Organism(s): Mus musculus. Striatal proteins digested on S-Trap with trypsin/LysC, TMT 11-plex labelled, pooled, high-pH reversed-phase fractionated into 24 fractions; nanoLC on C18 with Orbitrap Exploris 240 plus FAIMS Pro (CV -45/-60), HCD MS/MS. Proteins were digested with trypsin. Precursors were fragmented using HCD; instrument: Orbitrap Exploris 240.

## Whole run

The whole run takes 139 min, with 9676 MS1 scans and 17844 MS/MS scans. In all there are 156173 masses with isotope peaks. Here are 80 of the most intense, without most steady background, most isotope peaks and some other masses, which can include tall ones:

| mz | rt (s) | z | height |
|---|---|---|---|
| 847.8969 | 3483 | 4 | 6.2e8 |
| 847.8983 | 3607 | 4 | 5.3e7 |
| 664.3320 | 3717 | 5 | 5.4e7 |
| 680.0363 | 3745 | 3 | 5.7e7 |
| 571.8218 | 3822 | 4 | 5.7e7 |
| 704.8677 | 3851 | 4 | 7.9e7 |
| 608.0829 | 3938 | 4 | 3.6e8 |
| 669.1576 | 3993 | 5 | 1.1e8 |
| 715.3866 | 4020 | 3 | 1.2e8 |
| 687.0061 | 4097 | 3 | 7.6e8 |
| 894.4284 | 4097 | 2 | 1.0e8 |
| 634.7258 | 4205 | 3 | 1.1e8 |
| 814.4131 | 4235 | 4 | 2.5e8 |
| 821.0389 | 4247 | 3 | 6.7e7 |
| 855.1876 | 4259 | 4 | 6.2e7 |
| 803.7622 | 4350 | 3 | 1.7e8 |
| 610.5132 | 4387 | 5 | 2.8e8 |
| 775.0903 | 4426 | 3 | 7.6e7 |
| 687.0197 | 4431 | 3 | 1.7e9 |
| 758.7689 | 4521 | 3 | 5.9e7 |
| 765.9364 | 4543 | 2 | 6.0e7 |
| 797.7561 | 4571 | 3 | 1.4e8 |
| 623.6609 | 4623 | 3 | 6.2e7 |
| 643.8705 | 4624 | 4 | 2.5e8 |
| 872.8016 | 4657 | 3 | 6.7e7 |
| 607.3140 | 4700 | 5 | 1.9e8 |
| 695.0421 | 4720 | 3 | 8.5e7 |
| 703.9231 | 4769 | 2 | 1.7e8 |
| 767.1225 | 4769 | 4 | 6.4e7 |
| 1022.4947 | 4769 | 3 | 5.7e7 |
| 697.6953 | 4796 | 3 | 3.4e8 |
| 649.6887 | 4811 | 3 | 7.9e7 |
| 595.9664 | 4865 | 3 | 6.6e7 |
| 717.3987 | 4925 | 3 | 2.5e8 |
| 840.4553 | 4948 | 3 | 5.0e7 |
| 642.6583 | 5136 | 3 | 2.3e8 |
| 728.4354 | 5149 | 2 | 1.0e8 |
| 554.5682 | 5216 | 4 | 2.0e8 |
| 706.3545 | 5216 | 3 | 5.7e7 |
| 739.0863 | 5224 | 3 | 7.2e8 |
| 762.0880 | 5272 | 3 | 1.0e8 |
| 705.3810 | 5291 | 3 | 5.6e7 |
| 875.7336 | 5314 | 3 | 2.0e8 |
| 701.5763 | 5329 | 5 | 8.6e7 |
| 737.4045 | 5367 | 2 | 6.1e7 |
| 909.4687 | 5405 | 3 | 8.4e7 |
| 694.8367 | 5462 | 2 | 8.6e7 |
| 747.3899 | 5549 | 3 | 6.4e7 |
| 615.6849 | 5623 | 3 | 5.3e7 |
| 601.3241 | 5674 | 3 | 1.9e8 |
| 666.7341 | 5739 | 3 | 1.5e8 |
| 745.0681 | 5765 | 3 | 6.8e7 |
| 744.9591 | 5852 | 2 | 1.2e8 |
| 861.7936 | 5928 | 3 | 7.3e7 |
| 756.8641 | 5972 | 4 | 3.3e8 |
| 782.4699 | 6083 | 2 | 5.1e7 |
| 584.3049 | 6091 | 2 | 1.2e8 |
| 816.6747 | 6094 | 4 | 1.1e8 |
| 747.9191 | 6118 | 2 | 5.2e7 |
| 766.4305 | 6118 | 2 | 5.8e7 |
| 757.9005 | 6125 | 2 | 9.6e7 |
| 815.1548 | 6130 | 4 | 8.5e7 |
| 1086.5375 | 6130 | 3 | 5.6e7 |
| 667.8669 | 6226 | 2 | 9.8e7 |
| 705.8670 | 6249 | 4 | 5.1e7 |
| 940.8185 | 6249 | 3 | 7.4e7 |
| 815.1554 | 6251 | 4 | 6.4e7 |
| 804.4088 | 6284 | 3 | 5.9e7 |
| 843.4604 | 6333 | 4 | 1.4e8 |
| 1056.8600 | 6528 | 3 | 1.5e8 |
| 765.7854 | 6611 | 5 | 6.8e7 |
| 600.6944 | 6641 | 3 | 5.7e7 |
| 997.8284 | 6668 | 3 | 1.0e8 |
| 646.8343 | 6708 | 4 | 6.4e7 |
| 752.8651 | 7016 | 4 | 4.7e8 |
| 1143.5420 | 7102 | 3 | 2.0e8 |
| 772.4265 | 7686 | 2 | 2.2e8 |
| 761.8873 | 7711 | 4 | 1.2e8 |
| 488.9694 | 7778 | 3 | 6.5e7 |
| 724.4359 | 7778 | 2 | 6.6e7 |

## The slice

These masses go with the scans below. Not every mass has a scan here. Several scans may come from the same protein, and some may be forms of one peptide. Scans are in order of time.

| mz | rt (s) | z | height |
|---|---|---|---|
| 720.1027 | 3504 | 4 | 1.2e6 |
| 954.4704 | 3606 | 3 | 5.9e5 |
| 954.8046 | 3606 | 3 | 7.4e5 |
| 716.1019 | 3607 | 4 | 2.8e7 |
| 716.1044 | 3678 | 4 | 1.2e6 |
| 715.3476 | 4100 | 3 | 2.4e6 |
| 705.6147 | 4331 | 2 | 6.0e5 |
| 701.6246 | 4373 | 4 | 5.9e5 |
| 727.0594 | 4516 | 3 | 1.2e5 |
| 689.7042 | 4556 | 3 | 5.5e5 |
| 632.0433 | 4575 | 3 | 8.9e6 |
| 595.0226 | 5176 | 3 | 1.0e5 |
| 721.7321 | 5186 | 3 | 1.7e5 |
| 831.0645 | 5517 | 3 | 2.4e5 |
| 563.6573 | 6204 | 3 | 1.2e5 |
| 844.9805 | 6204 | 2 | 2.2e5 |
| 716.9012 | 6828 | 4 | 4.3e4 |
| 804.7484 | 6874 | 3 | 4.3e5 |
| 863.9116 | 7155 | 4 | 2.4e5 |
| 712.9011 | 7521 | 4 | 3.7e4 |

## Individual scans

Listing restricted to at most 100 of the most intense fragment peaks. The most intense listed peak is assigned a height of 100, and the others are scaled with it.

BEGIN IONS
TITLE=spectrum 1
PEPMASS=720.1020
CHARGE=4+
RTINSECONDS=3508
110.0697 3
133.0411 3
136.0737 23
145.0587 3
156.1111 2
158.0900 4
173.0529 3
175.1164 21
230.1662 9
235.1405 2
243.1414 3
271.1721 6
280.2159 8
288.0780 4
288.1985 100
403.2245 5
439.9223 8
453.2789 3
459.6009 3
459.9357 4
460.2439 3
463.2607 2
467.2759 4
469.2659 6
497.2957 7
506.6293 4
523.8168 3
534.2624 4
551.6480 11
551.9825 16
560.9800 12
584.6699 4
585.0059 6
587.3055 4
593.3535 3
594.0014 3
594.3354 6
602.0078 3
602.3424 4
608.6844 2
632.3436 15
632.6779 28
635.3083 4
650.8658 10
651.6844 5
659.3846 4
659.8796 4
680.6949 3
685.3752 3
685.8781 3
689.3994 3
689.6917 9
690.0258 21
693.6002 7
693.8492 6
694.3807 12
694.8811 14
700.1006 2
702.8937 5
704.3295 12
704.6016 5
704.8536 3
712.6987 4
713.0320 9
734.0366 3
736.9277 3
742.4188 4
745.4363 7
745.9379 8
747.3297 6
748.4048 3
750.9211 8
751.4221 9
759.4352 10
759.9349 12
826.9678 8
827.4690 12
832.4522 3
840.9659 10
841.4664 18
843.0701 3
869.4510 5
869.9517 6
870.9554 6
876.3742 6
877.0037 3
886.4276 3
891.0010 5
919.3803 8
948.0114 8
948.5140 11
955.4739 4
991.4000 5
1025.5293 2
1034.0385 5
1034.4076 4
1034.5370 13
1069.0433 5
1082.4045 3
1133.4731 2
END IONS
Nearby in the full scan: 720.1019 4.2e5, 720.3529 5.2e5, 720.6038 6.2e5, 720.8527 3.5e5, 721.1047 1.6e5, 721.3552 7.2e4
Best match: [TMT6plex]-K[TMT6plex]C[Carbamidomethyl]SVIRDSLYVDGDC[Carbamidomethyl]TM[Oxidation]DIR (99%)
From: Profilin-2 (Pfn2, Q9JJV2)
Interpreted peaks:
- 133.0411: imm. C(cam)
- 136.0737: imm. Y
- 158.0900: y1-NH3
- 175.1164: y1
- 230.1662: whole tag
- 271.1721: y2-NH3
- 288.0780: internal DGD
- 288.1985: y2
- 403.2245: y3
- 439.9223: b7^3
- 467.2759: b4^2
- 506.6293: b9^3
- 523.8168: b5^2
- 560.9800: b10^3
- 587.3055: y5-CH4SO
- 593.3535: b6-NH3^2
- 594.0014: b11^3
- 594.3354: b11^3 iso1
- 632.3436: b12^3
- 632.6779: b12^3 iso1
- 650.8658: b7-NH3^2
- 659.3846: b7^2
- 689.6917: b14^3
- 690.0258: b14^3 iso1
- 694.3807: b8-NH3^2
- 694.8811: b8-NH3^2 iso1
- 702.8937: b8^2
- 747.3297: y6-CH4SO
- 750.9211: b9-NH3^2
- 751.4221: b9-NH3^2 iso1
- 759.4352: b9^2
- 759.9349: b9^2 iso1
- 832.4522: b10-NH3^2
- 840.9659: b10^2
- 841.4664: b10^2 iso1
- 919.3803: y8-CH4SO
- 948.0114: b12^2
- 948.5140: b12^2 iso1
- 1025.5293: b14-NH3^2
- 1034.0385: b14^2
- 1034.4076: y9-CH4SO
- 1133.4731: y10-CH4SO

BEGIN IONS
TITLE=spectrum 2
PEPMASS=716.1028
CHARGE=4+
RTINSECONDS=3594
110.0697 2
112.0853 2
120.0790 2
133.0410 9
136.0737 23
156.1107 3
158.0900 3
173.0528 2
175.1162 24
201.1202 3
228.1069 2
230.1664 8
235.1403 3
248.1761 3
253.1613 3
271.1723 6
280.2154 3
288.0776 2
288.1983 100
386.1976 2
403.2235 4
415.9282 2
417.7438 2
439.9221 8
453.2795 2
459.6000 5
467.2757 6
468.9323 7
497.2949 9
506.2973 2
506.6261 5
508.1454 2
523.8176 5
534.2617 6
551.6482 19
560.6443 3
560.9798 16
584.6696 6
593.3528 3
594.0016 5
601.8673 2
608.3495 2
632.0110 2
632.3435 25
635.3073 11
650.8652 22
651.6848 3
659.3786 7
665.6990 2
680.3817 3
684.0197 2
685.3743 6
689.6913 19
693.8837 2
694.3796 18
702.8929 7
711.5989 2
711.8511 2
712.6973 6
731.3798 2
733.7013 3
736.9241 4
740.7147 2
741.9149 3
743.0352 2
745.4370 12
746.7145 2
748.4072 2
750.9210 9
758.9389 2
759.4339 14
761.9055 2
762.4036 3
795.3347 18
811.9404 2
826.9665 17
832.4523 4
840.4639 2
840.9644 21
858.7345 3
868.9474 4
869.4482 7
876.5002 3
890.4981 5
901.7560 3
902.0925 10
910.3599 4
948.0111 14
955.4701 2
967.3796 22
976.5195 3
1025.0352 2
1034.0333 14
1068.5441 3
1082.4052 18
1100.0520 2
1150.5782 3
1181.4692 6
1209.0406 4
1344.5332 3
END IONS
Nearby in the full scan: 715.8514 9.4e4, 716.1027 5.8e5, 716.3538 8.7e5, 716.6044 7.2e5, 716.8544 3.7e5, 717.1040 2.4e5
Relative to scan 1, the neutral mass is about 16.00 Da lighter. Shared peaks include scan 1's b11^3, b12^2, b12^3, b14^2, b14^3, y1, y2 and y3.
Best match: [TMT6plex]-K[TMT6plex]C[Carbamidomethyl]SVIRDSLYVDGDC[Carbamidomethyl]TMDIR (99%)
From: Profilin-2 (Pfn2, Q9JJV2)
Interpreted peaks:
- 112.0853: imm. R-NH3
- 133.0410: imm. C(cam)
- 136.0737: imm. Y
- 158.0900: y1-NH3
- 173.0528: internal DG
- 175.1162: y1
- 201.1202: internal SL
- 230.1664: whole tag
- 271.1723: y2-NH3
- 288.0776: internal DGD
- 288.1983: y2
- 386.1976: y3-NH3
- 403.2235: y3
- 417.7438: b3^2
- 439.9221: b7^3
- 467.2757: b4^2
- 468.9323: b8^3
- 506.6261: b9^3
- 508.1454: internal DC[Carbamidomethyl]TM
- 523.8176: b5^2
- 534.2617: y4
- 560.9798: b10^3
- 593.3528: b6-NH3^2
- 594.0016: b11^3
- 601.8673: b6^2
- 632.3435: b12^3
- 635.3073: y5
- 650.8652: b7-NH3^2
- 659.3786: b7^2
- 689.6913: b14^3
- 693.8837: b8-H2O^2
- 694.3796: b8-NH3^2
- 702.8929: b8^2
- 711.5989: parent-H2O^4
- 711.8511: parent-NH3^4
- 743.0352: b15^3
- 750.9210: b9-NH3^2
- 759.4339: b9^2
- 795.3347: y6
- 832.4523: b10-NH3^2
- 840.9644: b10^2
- 858.7345: b18^3
- 890.4981: b11^2
- 910.3599: y7
- 948.0111: b12^2
- 967.3796: y8
- 976.5195: b13^2
- 1025.0352: b14-H2O^2
- 1034.0333: b14^2
- 1082.4052: y9
- 1181.4692: y10
- 1344.5332: y11

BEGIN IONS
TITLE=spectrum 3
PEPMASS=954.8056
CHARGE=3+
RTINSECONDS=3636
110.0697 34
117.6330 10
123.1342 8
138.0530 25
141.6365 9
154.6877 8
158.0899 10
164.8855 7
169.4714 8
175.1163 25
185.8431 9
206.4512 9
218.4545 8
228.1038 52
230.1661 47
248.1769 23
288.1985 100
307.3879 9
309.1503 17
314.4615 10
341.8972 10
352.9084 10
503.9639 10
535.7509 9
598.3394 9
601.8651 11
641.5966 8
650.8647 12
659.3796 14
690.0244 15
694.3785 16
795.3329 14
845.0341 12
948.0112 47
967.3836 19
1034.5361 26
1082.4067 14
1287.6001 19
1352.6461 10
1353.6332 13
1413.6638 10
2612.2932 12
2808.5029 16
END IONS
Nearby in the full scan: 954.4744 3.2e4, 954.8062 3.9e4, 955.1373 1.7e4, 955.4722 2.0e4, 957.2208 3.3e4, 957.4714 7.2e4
Best match: [TMT6plex]-K[TMT6plex]C[Carbamidomethyl]SVIRDSLYVDGDC[Carbamidomethyl]TMDIR at M+1 (90%)
From: Profilin-2 (Pfn2, Q9JJV2)
Interpreted peaks:
- 158.0899: y1-NH3
- 175.1163: y1
- 230.1661: whole tag
- 288.1985: y2
- 309.1503: y5-H2O^2
- 601.8651: b6^2
- 650.8647: b7-NH3^2
- 659.3796: b7^2
- 694.3785: b8-NH3^2
- 795.3329: y6
- 948.0112: b12^2
- 967.3836: y8
- 1082.4067: y9
- 1287.6001: b18^2

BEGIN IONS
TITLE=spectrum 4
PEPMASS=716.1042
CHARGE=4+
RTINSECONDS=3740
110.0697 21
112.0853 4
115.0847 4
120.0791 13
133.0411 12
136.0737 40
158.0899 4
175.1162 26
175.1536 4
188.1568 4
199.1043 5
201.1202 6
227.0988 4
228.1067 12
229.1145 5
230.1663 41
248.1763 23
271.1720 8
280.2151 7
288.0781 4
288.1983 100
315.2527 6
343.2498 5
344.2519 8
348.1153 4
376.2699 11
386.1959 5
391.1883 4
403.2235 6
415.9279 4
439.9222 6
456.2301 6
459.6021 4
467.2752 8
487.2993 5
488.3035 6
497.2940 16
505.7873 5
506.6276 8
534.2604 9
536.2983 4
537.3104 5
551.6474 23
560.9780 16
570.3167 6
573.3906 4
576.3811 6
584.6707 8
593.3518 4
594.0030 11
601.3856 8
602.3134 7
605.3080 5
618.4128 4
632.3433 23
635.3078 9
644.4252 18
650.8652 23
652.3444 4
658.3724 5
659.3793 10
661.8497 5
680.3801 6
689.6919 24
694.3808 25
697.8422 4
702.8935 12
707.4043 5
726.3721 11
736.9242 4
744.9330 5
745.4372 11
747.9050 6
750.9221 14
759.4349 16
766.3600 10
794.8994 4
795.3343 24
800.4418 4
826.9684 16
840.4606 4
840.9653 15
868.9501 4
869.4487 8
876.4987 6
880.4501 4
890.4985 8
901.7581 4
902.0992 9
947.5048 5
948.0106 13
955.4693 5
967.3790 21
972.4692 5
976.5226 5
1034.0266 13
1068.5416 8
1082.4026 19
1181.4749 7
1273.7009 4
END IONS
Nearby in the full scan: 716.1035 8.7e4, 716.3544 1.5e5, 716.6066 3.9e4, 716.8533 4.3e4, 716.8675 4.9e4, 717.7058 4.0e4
Same precursor as scan 2, but 2 min later. The peaks in common include that scan's y2, y3, y4, y5, y6, y8, y9 and y10.
Best match: [TMT6plex]-K[TMT6plex]C[Carbamidomethyl]SVIRDSLYVDGDC[Carbamidomethyl]TMDIR (99%)
From: Profilin-2 (Pfn2, Q9JJV2)
Interpreted peaks:
- 112.0853: imm. R-NH3
- 133.0411: imm. C(cam)
- 136.0737: imm. Y
- 158.0899: y1-NH3
- 175.1162: y1
- 201.1202: internal SL
- 229.1145: internal DI
- 230.1663: whole tag
- 271.1720: y2-NH3
- 288.0781: internal DGD
- 288.1983: y2
- 348.1153: internal TMD
- 386.1959: y3-NH3
- 403.2235: y3
- 439.9222: b7^3
- 467.2752: b4^2
- 506.6276: b9^3
- 534.2604: y4
- 560.9780: b10^3
- 593.3518: b6-NH3^2
- 594.0030: b11^3
- 632.3433: b12^3
- 635.3078: y5
- 650.8652: b7-NH3^2
- 659.3793: b7^2
- 689.6919: b14^3
- 694.3808: b8-NH3^2
- 702.8935: b8^2
- 750.9221: b9-NH3^2
- 759.4349: b9^2
- 795.3343: y6
- 840.9653: b10^2
- 890.4985: b11^2
- 948.0106: b12^2
- 967.3790: y8
- 976.5226: b13^2
- 1034.0266: b14^2
- 1082.4026: y9
- 1181.4749: y10

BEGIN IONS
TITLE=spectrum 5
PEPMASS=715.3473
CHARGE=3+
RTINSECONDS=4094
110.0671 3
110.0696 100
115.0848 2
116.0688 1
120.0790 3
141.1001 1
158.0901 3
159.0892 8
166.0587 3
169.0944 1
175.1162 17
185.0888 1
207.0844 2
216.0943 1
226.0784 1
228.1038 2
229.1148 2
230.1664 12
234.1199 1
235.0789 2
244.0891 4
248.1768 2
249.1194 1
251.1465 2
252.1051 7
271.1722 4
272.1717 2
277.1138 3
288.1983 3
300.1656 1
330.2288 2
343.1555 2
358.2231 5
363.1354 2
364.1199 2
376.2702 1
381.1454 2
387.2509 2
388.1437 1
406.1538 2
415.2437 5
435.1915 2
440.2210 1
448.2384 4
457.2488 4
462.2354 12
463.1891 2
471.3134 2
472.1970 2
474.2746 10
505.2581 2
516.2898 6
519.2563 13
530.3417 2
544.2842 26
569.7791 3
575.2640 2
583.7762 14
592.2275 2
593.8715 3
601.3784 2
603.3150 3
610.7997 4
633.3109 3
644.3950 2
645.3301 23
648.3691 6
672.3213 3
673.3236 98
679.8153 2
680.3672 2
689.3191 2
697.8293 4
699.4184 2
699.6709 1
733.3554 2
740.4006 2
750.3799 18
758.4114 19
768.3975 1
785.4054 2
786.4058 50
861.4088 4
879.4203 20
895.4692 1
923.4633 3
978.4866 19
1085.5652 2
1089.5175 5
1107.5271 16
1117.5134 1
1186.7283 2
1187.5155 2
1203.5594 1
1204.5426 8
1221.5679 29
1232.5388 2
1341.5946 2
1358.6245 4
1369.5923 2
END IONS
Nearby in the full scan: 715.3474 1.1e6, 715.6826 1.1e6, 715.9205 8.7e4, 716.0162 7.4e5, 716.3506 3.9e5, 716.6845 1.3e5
Best match: [TMT6plex]-QGEEIHNEVEFEWLR (99%)
From: Alpha-ketoglutarate-dependent dioxygenase FTO (Fto, Q8BGW1)
Interpreted peaks:
- 110.0696: imm. H
- 120.0790: imm. F
- 158.0901: y1-NH3
- 159.0892: imm. W
- 175.1162: y1
- 216.0943: internal NE-CO
- 226.0784: internal NE-H2O
- 229.1148: internal EV
- 230.1664: whole tag
- 244.0891: internal NE
- 249.1194: internal EF-CO
- 251.1465: internal IH
- 252.1051: internal HN
- 271.1722: y2-NH3
- 272.1717: internal WL-CO
- 277.1138: internal EF
- 288.1983: y2
- 300.1656: internal WL
- 330.2288: a1
- 343.1555: internal NEV
- 358.2231: b1
- 363.1354: internal HNE-H2O
- 381.1454: internal HNE
- 387.2509: a2
- 388.1437: internal EFE-H2O
- 406.1538: internal EFE
- 415.2437: b2
- 457.2488: y3-NH3
- 462.2354: b6^2
- 463.1891: internal FEW
- 472.1970: internal NEVE
- 474.2746: y3
- 516.2898: a3
- 519.2563: b7^2
- 544.2842: b3
- 575.2640: b8-NH3^2
- 583.7762: b8^2
- 592.2275: internal EFEW
- 603.3150: y4
- 633.3109: b9^2
- 645.3301: a4
- 673.3236: b4
- 679.8153: y10^2
- 689.3191: b10-NH3^2
- 697.8293: b10^2
- 733.3554: y5-NH3
- 750.3799: y5
- 758.4114: a5
- 768.3975: b5-H2O
- 786.4058: b5
- 861.4088: y6-H2O
- 879.4203: y6
- 895.4692: a6
- 923.4633: b6
- 978.4866: y7
- 1089.5175: y8-H2O
- 1107.5271: y8
- 1203.5594: y9-H2O
- 1204.5426: y9-NH3
- 1221.5679: y9
- 1341.5946: y10-NH3
- 1358.6245: y10

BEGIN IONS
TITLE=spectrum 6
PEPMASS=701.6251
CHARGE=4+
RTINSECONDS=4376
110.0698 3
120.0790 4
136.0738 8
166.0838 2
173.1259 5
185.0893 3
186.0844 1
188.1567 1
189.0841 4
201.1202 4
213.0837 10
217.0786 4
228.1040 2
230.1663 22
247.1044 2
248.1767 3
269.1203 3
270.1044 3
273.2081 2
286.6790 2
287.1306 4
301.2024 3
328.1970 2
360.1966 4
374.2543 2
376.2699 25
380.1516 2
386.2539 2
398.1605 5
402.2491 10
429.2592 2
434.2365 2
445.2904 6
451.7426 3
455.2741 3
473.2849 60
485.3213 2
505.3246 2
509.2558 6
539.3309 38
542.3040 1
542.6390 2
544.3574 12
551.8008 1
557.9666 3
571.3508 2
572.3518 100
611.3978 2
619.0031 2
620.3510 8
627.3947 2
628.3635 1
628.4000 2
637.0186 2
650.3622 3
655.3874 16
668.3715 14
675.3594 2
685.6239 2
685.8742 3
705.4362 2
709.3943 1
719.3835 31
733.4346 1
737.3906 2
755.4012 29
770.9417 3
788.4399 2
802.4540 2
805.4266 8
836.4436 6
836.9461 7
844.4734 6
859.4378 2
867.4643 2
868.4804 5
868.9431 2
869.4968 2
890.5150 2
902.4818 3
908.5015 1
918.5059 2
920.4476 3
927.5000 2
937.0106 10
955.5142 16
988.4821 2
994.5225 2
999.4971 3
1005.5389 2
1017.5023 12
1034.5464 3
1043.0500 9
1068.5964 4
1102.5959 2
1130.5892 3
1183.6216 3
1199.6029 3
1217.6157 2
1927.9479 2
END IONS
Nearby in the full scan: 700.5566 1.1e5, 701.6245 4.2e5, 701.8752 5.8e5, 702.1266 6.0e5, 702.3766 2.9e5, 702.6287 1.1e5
Best match: [TMT6plex]-ATAVM[Oxidation]PDGQFK[TMT6plex]DISLSEYK[TMT6plex] (99%)
From: Peroxiredoxin-1 (Prdx1, P35700)
Interpreted peaks:
- 120.0790: imm. F
- 136.0738: imm. Y
- 173.1259: internal IS-CO
- 185.0893: internal PD-CO
- 186.0844: internal GQ
- 189.0841: internal SE-CO
- 201.1202: internal IS
- 213.0837: internal PD
- 217.0786: internal SE
- 230.1663: whole tag
- 270.1044: internal PDG
- 273.2081: a1
- 301.2024: b1
- 374.2543: a2
- 376.2699: y1
- 398.1605: internal PDGQ
- 402.2491: b2
- 445.2904: a3
- 455.2741: b3-H2O
- 473.2849: b3
- 505.3246: internal FK[TMT6plex]
- 539.3309: y2
- 544.3574: a4
- 572.3518: b4
- 620.3510: internal FK[TMT6plex]D
- 650.3622: y3-H2O
- 655.3874: b5-CH4SO
- 668.3715: y3
- 685.6239: parent-CH4SO^4
- 685.8742: parent-CH4SO^4 iso1
- 719.3835: b5
- 733.4346: internal FK[TMT6plex]DI
- 737.3906: y4-H2O
- 755.4012: y4
- 770.9417: y9^2
- 844.4734: y10^2
- 859.4378: b12-H2O^2
- 867.4643: b7-CH4SO
- 868.4804: y5
- 902.4818: internal PDGQFK[TMT6plex]
- 908.5015: y11^2
- 937.0106: y12^2
- 955.5142: y6
- 988.4821: b8
- 994.5225: y13^2
- 1034.5464: y14-NH3^2
- 1043.0500: y14^2
- 1068.5964: y7
- 1183.6216: y8
- 1199.6029: b10-CH4SO

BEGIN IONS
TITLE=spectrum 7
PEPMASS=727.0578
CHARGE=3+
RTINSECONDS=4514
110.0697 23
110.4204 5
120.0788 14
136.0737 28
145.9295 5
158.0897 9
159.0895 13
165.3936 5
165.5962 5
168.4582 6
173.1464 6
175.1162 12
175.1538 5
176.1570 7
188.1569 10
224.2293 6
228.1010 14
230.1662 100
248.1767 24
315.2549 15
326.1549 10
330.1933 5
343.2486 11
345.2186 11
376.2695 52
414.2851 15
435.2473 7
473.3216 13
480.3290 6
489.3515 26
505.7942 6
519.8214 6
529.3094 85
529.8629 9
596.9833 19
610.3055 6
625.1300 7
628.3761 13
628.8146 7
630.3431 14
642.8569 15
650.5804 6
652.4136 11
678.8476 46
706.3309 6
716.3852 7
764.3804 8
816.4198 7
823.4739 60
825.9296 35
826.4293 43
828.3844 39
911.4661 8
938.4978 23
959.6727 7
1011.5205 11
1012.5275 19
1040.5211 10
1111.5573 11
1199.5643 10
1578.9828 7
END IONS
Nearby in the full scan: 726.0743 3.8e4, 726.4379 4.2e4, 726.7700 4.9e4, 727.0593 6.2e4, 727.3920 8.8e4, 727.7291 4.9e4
Best match: [TMT6plex]-IADWREGALN[Deamidated]GNYLK[TMT6plex] (99%)
From: Formin-binding protein 4 (Fnbp4, Q6ZQ03)
Interpreted peaks:
- 136.0737: imm. Y
- 159.0895: imm. W
- 230.1662: whole tag
- 315.2549: a1
- 343.2486: b1
- 376.2695: y1
- 414.2851: b2
- 489.3515: y2
- 529.3094: b3
- 652.4136: y3
- 678.8476: b10^2
- 764.3804: b12^2
- 823.4739: y5
- 825.9296: y12^2
- 826.4293: y12^2 iso1
- 938.4978: y6
- 1040.5211: b7-NH3
- 1111.5573: b8-NH3

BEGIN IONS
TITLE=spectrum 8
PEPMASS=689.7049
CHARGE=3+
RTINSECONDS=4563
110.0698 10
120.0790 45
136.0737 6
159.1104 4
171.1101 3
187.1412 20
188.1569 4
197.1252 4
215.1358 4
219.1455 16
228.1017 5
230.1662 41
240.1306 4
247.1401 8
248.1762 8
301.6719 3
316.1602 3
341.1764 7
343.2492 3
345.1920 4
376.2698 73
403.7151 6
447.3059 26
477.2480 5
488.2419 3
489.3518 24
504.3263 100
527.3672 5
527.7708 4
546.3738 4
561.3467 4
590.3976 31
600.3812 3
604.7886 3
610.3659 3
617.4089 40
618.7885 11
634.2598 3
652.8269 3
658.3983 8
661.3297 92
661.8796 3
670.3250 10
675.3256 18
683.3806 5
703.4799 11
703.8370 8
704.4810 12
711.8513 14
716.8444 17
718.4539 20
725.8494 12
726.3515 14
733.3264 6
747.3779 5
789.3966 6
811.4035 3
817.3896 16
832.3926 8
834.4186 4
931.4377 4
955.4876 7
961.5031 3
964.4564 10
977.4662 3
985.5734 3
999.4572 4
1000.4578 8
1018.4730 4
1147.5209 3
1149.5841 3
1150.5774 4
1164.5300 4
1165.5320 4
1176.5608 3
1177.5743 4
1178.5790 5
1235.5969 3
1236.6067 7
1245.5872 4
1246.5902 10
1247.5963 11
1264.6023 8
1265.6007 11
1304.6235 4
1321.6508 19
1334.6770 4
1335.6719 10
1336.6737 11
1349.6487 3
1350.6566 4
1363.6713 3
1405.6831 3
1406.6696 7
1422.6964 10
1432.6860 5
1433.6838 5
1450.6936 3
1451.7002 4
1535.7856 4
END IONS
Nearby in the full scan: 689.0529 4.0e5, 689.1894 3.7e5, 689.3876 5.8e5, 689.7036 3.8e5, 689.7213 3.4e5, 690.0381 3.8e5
Best match: [TMT6plex]-DREGFFTN[Ammonia-loss]GLTLGAK[TMT6plex] (55%)
From: Profilin-2 (Pfn2, Q9JJV2), if the peptide is right
Interpreted peaks:
- 120.0790: imm. F
- 171.1101: internal GL
- 187.1412: internal LT-CO
- 197.1252: internal LT-H2O
- 215.1358: internal LT
- 230.1662: whole tag
- 345.1920: b1
- 376.2698: y1
- 447.3059: y2
- 504.3263: y3
- 600.3812: y4-NH3
- 617.4089: y4
- 618.7885: b9^2
- 670.3250: b4-NH3
- 675.3256: b10^2
- 716.8444: b11-H2O^2
- 718.4539: y5
- 725.8494: b11^2
- 726.3515: b11^2 iso1
- 817.3896: b5-NH3
- 834.4186: b5
- 964.4564: b6-NH3
- 985.5734: y8
- 1321.6508: a10
- 1349.6487: b10
- 1350.6566: b10 iso1
- 1422.6964: a11
- 1432.6860: b11-H2O
- 1433.6838: b11-H2O iso1
- 1450.6936: b11
- 1451.7002: b11 iso1

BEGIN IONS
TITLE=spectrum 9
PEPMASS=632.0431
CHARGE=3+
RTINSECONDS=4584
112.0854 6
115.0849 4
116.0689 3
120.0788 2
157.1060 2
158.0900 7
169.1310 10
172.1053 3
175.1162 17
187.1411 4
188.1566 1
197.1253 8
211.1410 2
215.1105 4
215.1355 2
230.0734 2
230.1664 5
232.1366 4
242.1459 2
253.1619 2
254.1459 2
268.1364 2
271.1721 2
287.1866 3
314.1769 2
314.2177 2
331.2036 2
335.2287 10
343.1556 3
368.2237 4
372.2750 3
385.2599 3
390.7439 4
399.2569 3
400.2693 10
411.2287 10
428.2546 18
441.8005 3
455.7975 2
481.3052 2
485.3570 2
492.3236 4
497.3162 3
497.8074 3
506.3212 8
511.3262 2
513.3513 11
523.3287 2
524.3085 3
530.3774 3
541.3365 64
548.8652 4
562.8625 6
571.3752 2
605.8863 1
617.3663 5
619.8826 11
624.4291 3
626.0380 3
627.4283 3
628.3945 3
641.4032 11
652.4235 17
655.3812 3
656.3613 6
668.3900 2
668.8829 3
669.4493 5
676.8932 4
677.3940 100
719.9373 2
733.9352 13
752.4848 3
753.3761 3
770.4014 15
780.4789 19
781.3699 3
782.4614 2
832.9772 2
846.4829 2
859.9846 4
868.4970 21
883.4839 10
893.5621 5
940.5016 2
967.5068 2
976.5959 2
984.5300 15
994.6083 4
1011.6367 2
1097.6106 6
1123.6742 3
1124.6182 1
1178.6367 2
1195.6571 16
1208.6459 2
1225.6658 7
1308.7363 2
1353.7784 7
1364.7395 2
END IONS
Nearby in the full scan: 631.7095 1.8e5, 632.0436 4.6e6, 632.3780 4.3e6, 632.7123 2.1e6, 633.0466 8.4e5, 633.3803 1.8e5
Best match: [TMT6plex]-GILRQITINDLPVGR (99%)
From: Peroxiredoxin-1 (Prdx1, P35700)
Interpreted peaks:
- 112.0854: imm. R-NH3
- 157.1060: y1-H2O
- 158.0900: y1-NH3
- 169.1310: internal PV-CO
- 175.1162: y1
- 187.1411: internal IT-CO
- 197.1253: internal PV
- 211.1410: internal LP
- 215.1105: y2-NH3
- 215.1355: internal IT
- 230.0734: internal ND
- 230.1664: whole tag
- 232.1366: y2
- 242.1459: internal QI
- 254.1459: internal PVG
- 271.1721: y5^2
- 287.1866: b1
- 314.1769: y3-NH3
- 331.2036: y3
- 335.2287: b4^2
- 343.1556: internal IND
- 372.2750: a2
- 390.7439: b5-NH3^2
- 399.2569: b5^2
- 400.2693: b2
- 411.2287: y4-NH3
- 428.2546: y4
- 455.7975: b6^2
- 485.3570: a3
- 497.3162: b7-H2O^2
- 497.8074: b7-NH3^2
- 506.3212: b7^2
- 511.3262: internal ILRQ
- 513.3513: b3
- 524.3085: y5-NH3
- 541.3365: y5
- 562.8625: b8^2
- 619.8826: b9^2
- 626.0380: parent-H2O^3
- 652.4235: b4-NH3
- 656.3613: y6
- 668.3900: b10-H2O^2
- 668.8829: b10-NH3^2
- 669.4493: b4
- 677.3940: b10^2
- 733.9352: b11^2
- 753.3761: y7-NH3
- 770.4014: y7
- 780.4789: b5-NH3
- 782.4614: b12^2
- 883.4839: y8
- 893.5621: b6-NH3
- 967.5068: y9-NH3
- 984.5300: y9
- 994.6083: b7-NH3
- 1011.6367: b7
- 1097.6106: y10
- 1208.6459: y11-NH3
- 1225.6658: y11
- 1353.7784: b10
- 1364.7395: y12-NH3

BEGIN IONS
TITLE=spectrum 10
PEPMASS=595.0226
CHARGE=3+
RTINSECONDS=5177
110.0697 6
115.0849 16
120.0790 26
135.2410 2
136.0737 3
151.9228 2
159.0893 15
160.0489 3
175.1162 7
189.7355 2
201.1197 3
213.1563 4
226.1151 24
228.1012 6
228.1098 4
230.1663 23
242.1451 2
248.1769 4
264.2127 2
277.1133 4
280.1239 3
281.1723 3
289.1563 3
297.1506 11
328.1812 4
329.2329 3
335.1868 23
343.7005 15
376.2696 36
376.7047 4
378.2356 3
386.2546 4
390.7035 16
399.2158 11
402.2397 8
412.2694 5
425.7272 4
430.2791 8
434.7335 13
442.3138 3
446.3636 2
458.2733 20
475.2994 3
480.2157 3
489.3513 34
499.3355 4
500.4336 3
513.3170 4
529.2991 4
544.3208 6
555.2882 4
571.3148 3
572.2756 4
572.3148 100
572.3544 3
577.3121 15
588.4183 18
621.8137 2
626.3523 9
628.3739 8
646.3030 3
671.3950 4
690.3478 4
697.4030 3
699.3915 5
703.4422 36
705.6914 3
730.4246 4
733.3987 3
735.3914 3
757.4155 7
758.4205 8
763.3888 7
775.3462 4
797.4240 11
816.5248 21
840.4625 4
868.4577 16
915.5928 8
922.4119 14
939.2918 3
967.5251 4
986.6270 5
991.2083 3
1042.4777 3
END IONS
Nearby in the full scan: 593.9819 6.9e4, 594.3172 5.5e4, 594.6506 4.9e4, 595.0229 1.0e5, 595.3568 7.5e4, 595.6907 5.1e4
Best match: [TMT6plex]-K[Succinyl]NPQAVLDVLK[TMT6plex] (90%)
From: Serine/threonine-protein kinase PAK 3 (Pak3, Q61036) (or a close relative)
Interpreted peaks:
- 213.1563: internal VL
- 226.1151: internal PQ
- 230.1663: whole tag
- 297.1506: internal PQA
- 328.1812: internal VLD
- 335.1868: b3^2
- 376.2696: y1
- 390.7035: b4-NH3^2
- 399.2158: b4^2
- 425.7272: b5-H2O^2
- 430.2791: a1
- 434.7335: b5^2
- 458.2733: b1
- 489.3513: y2
- 544.3208: a2
- 555.2882: b2-NH3
- 572.3148: b2
- 588.4183: y3
- 703.4422: y4
- 797.4240: b4
- 816.5248: y5
- 840.4625: a5
- 868.4577: b5
- 915.5928: y6
- 967.5251: b6
- 986.6270: y7

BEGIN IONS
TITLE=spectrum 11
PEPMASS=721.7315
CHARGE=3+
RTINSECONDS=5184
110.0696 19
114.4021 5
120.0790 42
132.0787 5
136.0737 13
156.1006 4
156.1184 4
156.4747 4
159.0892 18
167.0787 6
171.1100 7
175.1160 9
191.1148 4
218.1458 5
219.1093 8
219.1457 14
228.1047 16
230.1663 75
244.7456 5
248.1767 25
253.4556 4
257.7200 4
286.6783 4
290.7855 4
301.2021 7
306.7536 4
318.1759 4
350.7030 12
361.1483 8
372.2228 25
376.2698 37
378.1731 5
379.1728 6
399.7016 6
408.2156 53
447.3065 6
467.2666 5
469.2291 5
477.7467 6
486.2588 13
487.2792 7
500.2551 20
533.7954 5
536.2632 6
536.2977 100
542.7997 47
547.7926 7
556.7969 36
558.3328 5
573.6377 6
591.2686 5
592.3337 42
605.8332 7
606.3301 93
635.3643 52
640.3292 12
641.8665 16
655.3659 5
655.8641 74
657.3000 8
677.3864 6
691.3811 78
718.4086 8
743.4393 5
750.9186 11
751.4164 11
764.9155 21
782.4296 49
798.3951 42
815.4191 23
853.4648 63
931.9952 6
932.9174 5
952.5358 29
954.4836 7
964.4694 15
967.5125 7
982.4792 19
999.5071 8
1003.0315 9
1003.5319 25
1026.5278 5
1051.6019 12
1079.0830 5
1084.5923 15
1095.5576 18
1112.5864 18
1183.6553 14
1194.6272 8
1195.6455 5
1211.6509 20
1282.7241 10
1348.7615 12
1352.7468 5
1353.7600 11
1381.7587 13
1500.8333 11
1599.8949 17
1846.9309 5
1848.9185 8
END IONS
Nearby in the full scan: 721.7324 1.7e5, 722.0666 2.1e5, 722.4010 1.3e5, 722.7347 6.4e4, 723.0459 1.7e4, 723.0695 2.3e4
Best match: [TMT6plex]-AWGRDPSLVVAFVC[Carbamidomethyl]K[TMT6plex] (99%)
From: Zinc phosphodiesterase ELAC protein 2 (Elac2, Q80Y81)
Interpreted peaks:
- 120.0790: imm. F
- 159.0892: imm. W
- 171.1100: internal VA
- 191.1148: internal AF-CO
- 219.1093: internal AF
- 230.1663: whole tag
- 301.2021: b1
- 318.1759: internal VAF
- 350.7030: b4^2
- 376.2698: y1
- 399.7016: b5-NH3^2
- 408.2156: b5^2
- 487.2792: b2
- 500.2551: b7^2
- 536.2977: y2
- 547.7926: b8-H2O^2
- 556.7969: b8^2
- 606.3301: b9^2
- 635.3643: y3
- 655.8641: b10^2
- 691.3811: b11^2
- 764.9155: b12^2
- 782.4296: y4
- 798.3951: b5-NH3
- 815.4191: b5
- 853.4648: y5
- 931.9952: y14^2
- 952.5358: y6
- 982.4792: b7-NH3
- 999.5071: b7
- 1051.6019: y7
- 1084.5923: a8
- 1095.5576: b8-NH3
- 1112.5864: b8
- 1183.6553: a9
- 1194.6272: b9-NH3
- 1211.6509: b9
- 1348.7615: y10
- 1353.7600: a11
- 1381.7587: b11

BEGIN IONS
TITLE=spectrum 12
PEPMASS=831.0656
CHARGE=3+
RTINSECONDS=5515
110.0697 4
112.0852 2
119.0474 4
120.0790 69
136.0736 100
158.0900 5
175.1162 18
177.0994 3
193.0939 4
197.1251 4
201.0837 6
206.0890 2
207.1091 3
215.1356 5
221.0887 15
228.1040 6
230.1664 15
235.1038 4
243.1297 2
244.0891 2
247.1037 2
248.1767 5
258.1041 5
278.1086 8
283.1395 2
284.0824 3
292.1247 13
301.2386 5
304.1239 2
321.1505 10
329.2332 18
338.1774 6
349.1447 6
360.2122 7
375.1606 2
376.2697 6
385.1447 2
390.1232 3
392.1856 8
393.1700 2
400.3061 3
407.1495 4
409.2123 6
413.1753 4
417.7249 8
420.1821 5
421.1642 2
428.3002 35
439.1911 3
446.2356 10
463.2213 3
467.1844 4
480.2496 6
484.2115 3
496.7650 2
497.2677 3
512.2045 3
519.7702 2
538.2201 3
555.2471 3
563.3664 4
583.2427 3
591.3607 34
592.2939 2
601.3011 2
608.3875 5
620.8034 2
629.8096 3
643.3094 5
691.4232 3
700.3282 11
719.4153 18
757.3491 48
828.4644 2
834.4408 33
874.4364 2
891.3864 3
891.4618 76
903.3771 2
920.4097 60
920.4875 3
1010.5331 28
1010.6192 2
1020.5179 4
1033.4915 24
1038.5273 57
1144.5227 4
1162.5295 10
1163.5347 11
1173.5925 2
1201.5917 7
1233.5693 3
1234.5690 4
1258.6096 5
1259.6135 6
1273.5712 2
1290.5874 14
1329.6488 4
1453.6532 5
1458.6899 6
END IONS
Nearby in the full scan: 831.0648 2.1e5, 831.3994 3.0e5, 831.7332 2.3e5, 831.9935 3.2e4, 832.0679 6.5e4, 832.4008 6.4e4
Best match: [TMT6plex]-VVYQDGFYGAEIYGGYAAYR (99%)
From: RNA binding protein fox-1 homolog 3 (Rbfox3, Q8BIF2)
Interpreted peaks:
- 112.0852: imm. R-NH3
- 120.0790: imm. F
- 136.0736: imm. Y
- 158.0900: y1-NH3
- 175.1162: y1
- 193.0939: internal YG-CO
- 201.0837: internal AE
- 207.1091: internal YA-CO
- 215.1356: internal EI-CO
- 221.0887: internal YG
- 230.1664: whole tag
- 235.1038: internal YA
- 243.1297: internal EI
- 244.0891: internal QD
- 258.1041: internal GAE
- 278.1086: internal YGG
- 292.1247: internal YQ
- 301.2386: a1
- 321.1505: y2-NH3
- 329.2332: b1
- 338.1774: y2
- 349.1447: internal GGYA
- 392.1856: y3-NH3
- 400.3061: a2
- 407.1495: internal YQD
- 409.2123: y3
- 421.1642: internal YGAE
- 428.3002: b2
- 439.1911: internal FYGA
- 463.2213: y4-NH3
- 480.2496: y4
- 563.3664: a3
- 591.3607: b3
- 643.3094: y5
- 691.4232: a4
- 700.3282: y6
- 719.4153: b4
- 757.3491: y7
- 834.4408: b5
- 874.4364: b6-NH3
- 891.4618: b6
- 903.3771: y8-NH3
- 920.4097: y8
- 1010.5331: a7
- 1020.5179: b7-H2O
- 1033.4915: y9
- 1038.5273: b7
- 1144.5227: y10-H2O
- 1162.5295: y10
- 1163.5347: y10 iso1
- 1173.5925: a8
- 1201.5917: b8
- 1233.5693: y11
- 1234.5690: y11 iso1
- 1258.6096: b9
- 1259.6135: b9 iso1
- 1273.5712: y12-NH3
- 1290.5874: y12
- 1329.6488: b10
- 1453.6532: y13
- 1458.6899: b11

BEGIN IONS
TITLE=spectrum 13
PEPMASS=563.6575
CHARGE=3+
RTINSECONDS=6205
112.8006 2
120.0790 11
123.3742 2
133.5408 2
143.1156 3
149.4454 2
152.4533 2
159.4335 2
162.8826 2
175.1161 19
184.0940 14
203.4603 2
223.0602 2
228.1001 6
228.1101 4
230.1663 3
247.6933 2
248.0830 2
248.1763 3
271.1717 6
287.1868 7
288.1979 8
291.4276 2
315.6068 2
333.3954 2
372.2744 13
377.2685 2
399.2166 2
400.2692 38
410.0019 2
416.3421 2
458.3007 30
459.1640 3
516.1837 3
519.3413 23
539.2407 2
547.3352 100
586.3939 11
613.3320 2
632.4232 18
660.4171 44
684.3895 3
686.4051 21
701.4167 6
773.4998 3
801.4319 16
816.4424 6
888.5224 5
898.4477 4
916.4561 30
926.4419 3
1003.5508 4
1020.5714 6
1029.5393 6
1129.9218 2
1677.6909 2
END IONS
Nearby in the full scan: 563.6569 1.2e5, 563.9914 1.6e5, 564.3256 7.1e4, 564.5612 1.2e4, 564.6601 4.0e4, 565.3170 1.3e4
Best match: [TMT6plex]-GLFIIDDK[Succinyl]GILR (90%)
From: Peroxiredoxin-1 (Prdx1, P35700)
Interpreted peaks:
- 120.0790: imm. F
- 175.1161: y1
- 230.1663: whole tag
- 271.1717: y2-NH3
- 287.1868: b1
- 288.1979: y2
- 372.2744: a2
- 399.2166: internal K[Succinyl]GI
- 400.2692: b2
- 458.3007: y4
- 459.1640: internal DDK[Succinyl]
- 516.1837: internal DDK[Succinyl]G
- 519.3413: a3
- 547.3352: b3
- 632.4232: a4
- 660.4171: b4
- 686.4051: y5
- 773.4998: b5
- 801.4319: y6
- 888.5224: b6
- 898.4477: y7-H2O
- 916.4561: y7
- 1003.5508: b7
- 1029.5393: y8

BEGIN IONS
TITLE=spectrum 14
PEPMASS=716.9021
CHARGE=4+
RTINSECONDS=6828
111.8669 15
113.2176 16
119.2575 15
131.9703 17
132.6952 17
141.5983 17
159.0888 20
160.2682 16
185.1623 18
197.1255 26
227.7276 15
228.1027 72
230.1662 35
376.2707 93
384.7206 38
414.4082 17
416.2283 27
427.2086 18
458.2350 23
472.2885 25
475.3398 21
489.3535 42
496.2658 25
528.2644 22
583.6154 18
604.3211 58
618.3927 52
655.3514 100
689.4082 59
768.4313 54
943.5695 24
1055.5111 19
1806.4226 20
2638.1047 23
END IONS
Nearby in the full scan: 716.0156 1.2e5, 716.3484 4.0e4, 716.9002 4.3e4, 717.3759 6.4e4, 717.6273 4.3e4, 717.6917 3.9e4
Best match: [TMT6plex]-ADPAALM[Oxidation]ASLQLLPSPTPNLEIK[TMT6plex] (90%)
From: Retinal dehydrogenase 2 (Aldh1a2, Q62148)
Interpreted peaks:
- 230.1662: whole tag
- 376.2707: y1
- 416.2283: b2
- 489.3535: y2
- 618.3927: y3
- 655.3514: b5
- 768.4313: b6

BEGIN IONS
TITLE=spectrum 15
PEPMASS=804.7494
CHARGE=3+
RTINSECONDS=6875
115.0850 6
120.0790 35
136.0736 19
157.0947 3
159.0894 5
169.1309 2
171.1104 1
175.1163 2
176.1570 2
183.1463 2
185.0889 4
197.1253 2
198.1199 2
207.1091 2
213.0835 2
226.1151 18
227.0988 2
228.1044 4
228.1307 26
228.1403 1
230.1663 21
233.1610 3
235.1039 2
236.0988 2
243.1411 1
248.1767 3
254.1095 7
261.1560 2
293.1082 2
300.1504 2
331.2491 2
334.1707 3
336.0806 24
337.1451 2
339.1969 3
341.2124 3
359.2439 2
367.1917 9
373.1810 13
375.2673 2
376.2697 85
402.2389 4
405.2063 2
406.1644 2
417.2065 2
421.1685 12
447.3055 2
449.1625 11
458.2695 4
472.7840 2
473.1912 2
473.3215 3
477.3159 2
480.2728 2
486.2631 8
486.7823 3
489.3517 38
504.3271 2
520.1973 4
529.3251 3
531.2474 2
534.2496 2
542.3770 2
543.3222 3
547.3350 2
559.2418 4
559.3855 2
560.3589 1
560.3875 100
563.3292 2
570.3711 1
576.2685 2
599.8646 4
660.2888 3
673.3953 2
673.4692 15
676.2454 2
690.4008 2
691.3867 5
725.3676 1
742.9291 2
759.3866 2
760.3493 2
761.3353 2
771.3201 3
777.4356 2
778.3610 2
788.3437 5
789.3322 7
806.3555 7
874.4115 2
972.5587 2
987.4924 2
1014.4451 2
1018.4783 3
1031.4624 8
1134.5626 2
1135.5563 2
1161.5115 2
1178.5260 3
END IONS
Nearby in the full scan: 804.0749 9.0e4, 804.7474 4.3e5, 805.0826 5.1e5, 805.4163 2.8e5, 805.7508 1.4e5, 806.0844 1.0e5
Best match: unassigned

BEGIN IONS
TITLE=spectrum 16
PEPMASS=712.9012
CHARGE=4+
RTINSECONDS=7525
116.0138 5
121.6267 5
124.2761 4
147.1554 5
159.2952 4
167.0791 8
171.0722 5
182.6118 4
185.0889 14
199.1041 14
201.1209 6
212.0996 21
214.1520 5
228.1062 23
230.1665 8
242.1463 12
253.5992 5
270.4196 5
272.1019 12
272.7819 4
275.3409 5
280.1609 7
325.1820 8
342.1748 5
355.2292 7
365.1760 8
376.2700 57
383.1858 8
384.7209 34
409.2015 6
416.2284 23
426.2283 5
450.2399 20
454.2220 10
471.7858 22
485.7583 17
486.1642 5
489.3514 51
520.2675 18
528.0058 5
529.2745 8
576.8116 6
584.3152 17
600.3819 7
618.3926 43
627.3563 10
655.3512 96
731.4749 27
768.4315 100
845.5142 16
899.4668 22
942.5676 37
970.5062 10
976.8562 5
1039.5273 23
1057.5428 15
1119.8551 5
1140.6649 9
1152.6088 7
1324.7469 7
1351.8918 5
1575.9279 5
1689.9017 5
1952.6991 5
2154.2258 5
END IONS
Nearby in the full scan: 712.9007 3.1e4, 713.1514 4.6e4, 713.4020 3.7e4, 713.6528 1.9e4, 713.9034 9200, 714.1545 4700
Against scan 14, the neutral mass is about 16.00 Da lighter. Shared peaks include that scan's b2, b5, b6, y1, y2 and y3.
Best match: [TMT6plex]-ADPAALMASLQLLPSPTPNLEIK[TMT6plex] (99%)
From: Retinal dehydrogenase 2 (Aldh1a2, Q62148)
Interpreted peaks:
- 167.0791: internal PS-H2O
- 185.0889: internal PS
- 199.1041: internal PT
- 201.1209: internal SL
- 212.0996: internal PN
- 214.1520: internal LQ-CO
- 230.1665: whole tag
- 242.1463: internal LQ
- 325.1820: internal PNL
- 355.2292: internal LQL
- 376.2700: y1
- 383.1858: internal PSPT
- 416.2284: b2
- 426.2283: internal TPNL
- 454.2220: internal PNLE
- 471.7858: y6^2
- 489.3514: y2
- 584.3152: b4
- 600.3819: y3-H2O
- 618.3926: y3
- 627.3563: a5
- 655.3512: b5
- 731.4749: y4
- 768.4315: b6
- 845.5142: y5
- 899.4668: b7
- 942.5676: y6
- 970.5062: b8
- 1039.5273: b9-H2O
- 1057.5428: b9
- 1140.6649: y8
- 1152.6088: b10-H2O
- 1324.7469: y10

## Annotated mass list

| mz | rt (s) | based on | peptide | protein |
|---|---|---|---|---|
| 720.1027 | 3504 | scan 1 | [TMT6plex]-K[TMT6plex]C[Carbamidomethyl]SVIRDSLYVDGDC[Carbamidomethyl]TM[Oxidation]DIR | Pfn2 |
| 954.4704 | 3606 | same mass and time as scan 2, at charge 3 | [TMT6plex]-K[TMT6plex]C[Carbamidomethyl]SVIRDSLYVDGDC[Carbamidomethyl]TMDIR | Pfn2 |
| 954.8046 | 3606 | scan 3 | [TMT6plex]-K[TMT6plex]C[Carbamidomethyl]SVIRDSLYVDGDC[Carbamidomethyl]TMDIR at M+1 | Pfn2 |
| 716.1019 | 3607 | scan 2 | [TMT6plex]-K[TMT6plex]C[Carbamidomethyl]SVIRDSLYVDGDC[Carbamidomethyl]TMDIR | Pfn2 |
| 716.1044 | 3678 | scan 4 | [TMT6plex]-K[TMT6plex]C[Carbamidomethyl]SVIRDSLYVDGDC[Carbamidomethyl]TMDIR | Pfn2 |
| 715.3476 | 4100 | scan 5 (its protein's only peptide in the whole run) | [TMT6plex]-QGEEIHNEVEFEWLR | Fto (rests on one peptide) |
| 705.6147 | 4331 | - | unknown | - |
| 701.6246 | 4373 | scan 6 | [TMT6plex]-ATAVM[Oxidation]PDGQFK[TMT6plex]DISLSEYK[TMT6plex] | Prdx1 |
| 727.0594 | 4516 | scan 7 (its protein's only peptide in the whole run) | [TMT6plex]-IADWREGALN[Deamidated]GNYLK[TMT6plex] | Fnbp4 (rests on one peptide) |
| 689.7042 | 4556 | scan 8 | [TMT6plex]-DREGFFTN[Ammonia-loss]GLTLGAK[TMT6plex] (uncertain) | Pfn2, if the peptide is right |
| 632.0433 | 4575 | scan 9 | [TMT6plex]-GILRQITINDLPVGR | Prdx1 |
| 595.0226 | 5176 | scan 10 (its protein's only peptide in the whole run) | [TMT6plex]-K[Succinyl]NPQAVLDVLK[TMT6plex] | Pak3 (or a close relative) (rests on one peptide) |
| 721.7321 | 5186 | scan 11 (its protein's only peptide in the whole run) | [TMT6plex]-AWGRDPSLVVAFVC[Carbamidomethyl]K[TMT6plex] | Elac2 (rests on one peptide) |
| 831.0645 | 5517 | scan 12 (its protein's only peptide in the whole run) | [TMT6plex]-VVYQDGFYGAEIYGGYAAYR | Rbfox3 (rests on one peptide) |
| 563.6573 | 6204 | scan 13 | [TMT6plex]-GLFIIDDK[Succinyl]GILR | Prdx1 |
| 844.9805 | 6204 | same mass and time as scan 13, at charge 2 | [TMT6plex]-GLFIIDDK[Succinyl]GILR | Prdx1 |
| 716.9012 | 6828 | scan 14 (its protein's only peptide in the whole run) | [TMT6plex]-ADPAALM[Oxidation]ASLQLLPSPTPNLEIK[TMT6plex] | Aldh1a2 (rests on one peptide) |
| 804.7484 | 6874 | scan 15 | unknown | - |
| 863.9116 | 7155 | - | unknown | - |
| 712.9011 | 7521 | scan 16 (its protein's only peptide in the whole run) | [TMT6plex]-ADPAALMASLQLLPSPTPNLEIK[TMT6plex] | Aldh1a2 (rests on one peptide) |

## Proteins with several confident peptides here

- Scans 6, 9 and 13: 3 peptides of Peroxiredoxin-1 (Prdx1, P35700). These scans cover residues 17-35 and 129-151 of its 199 residues.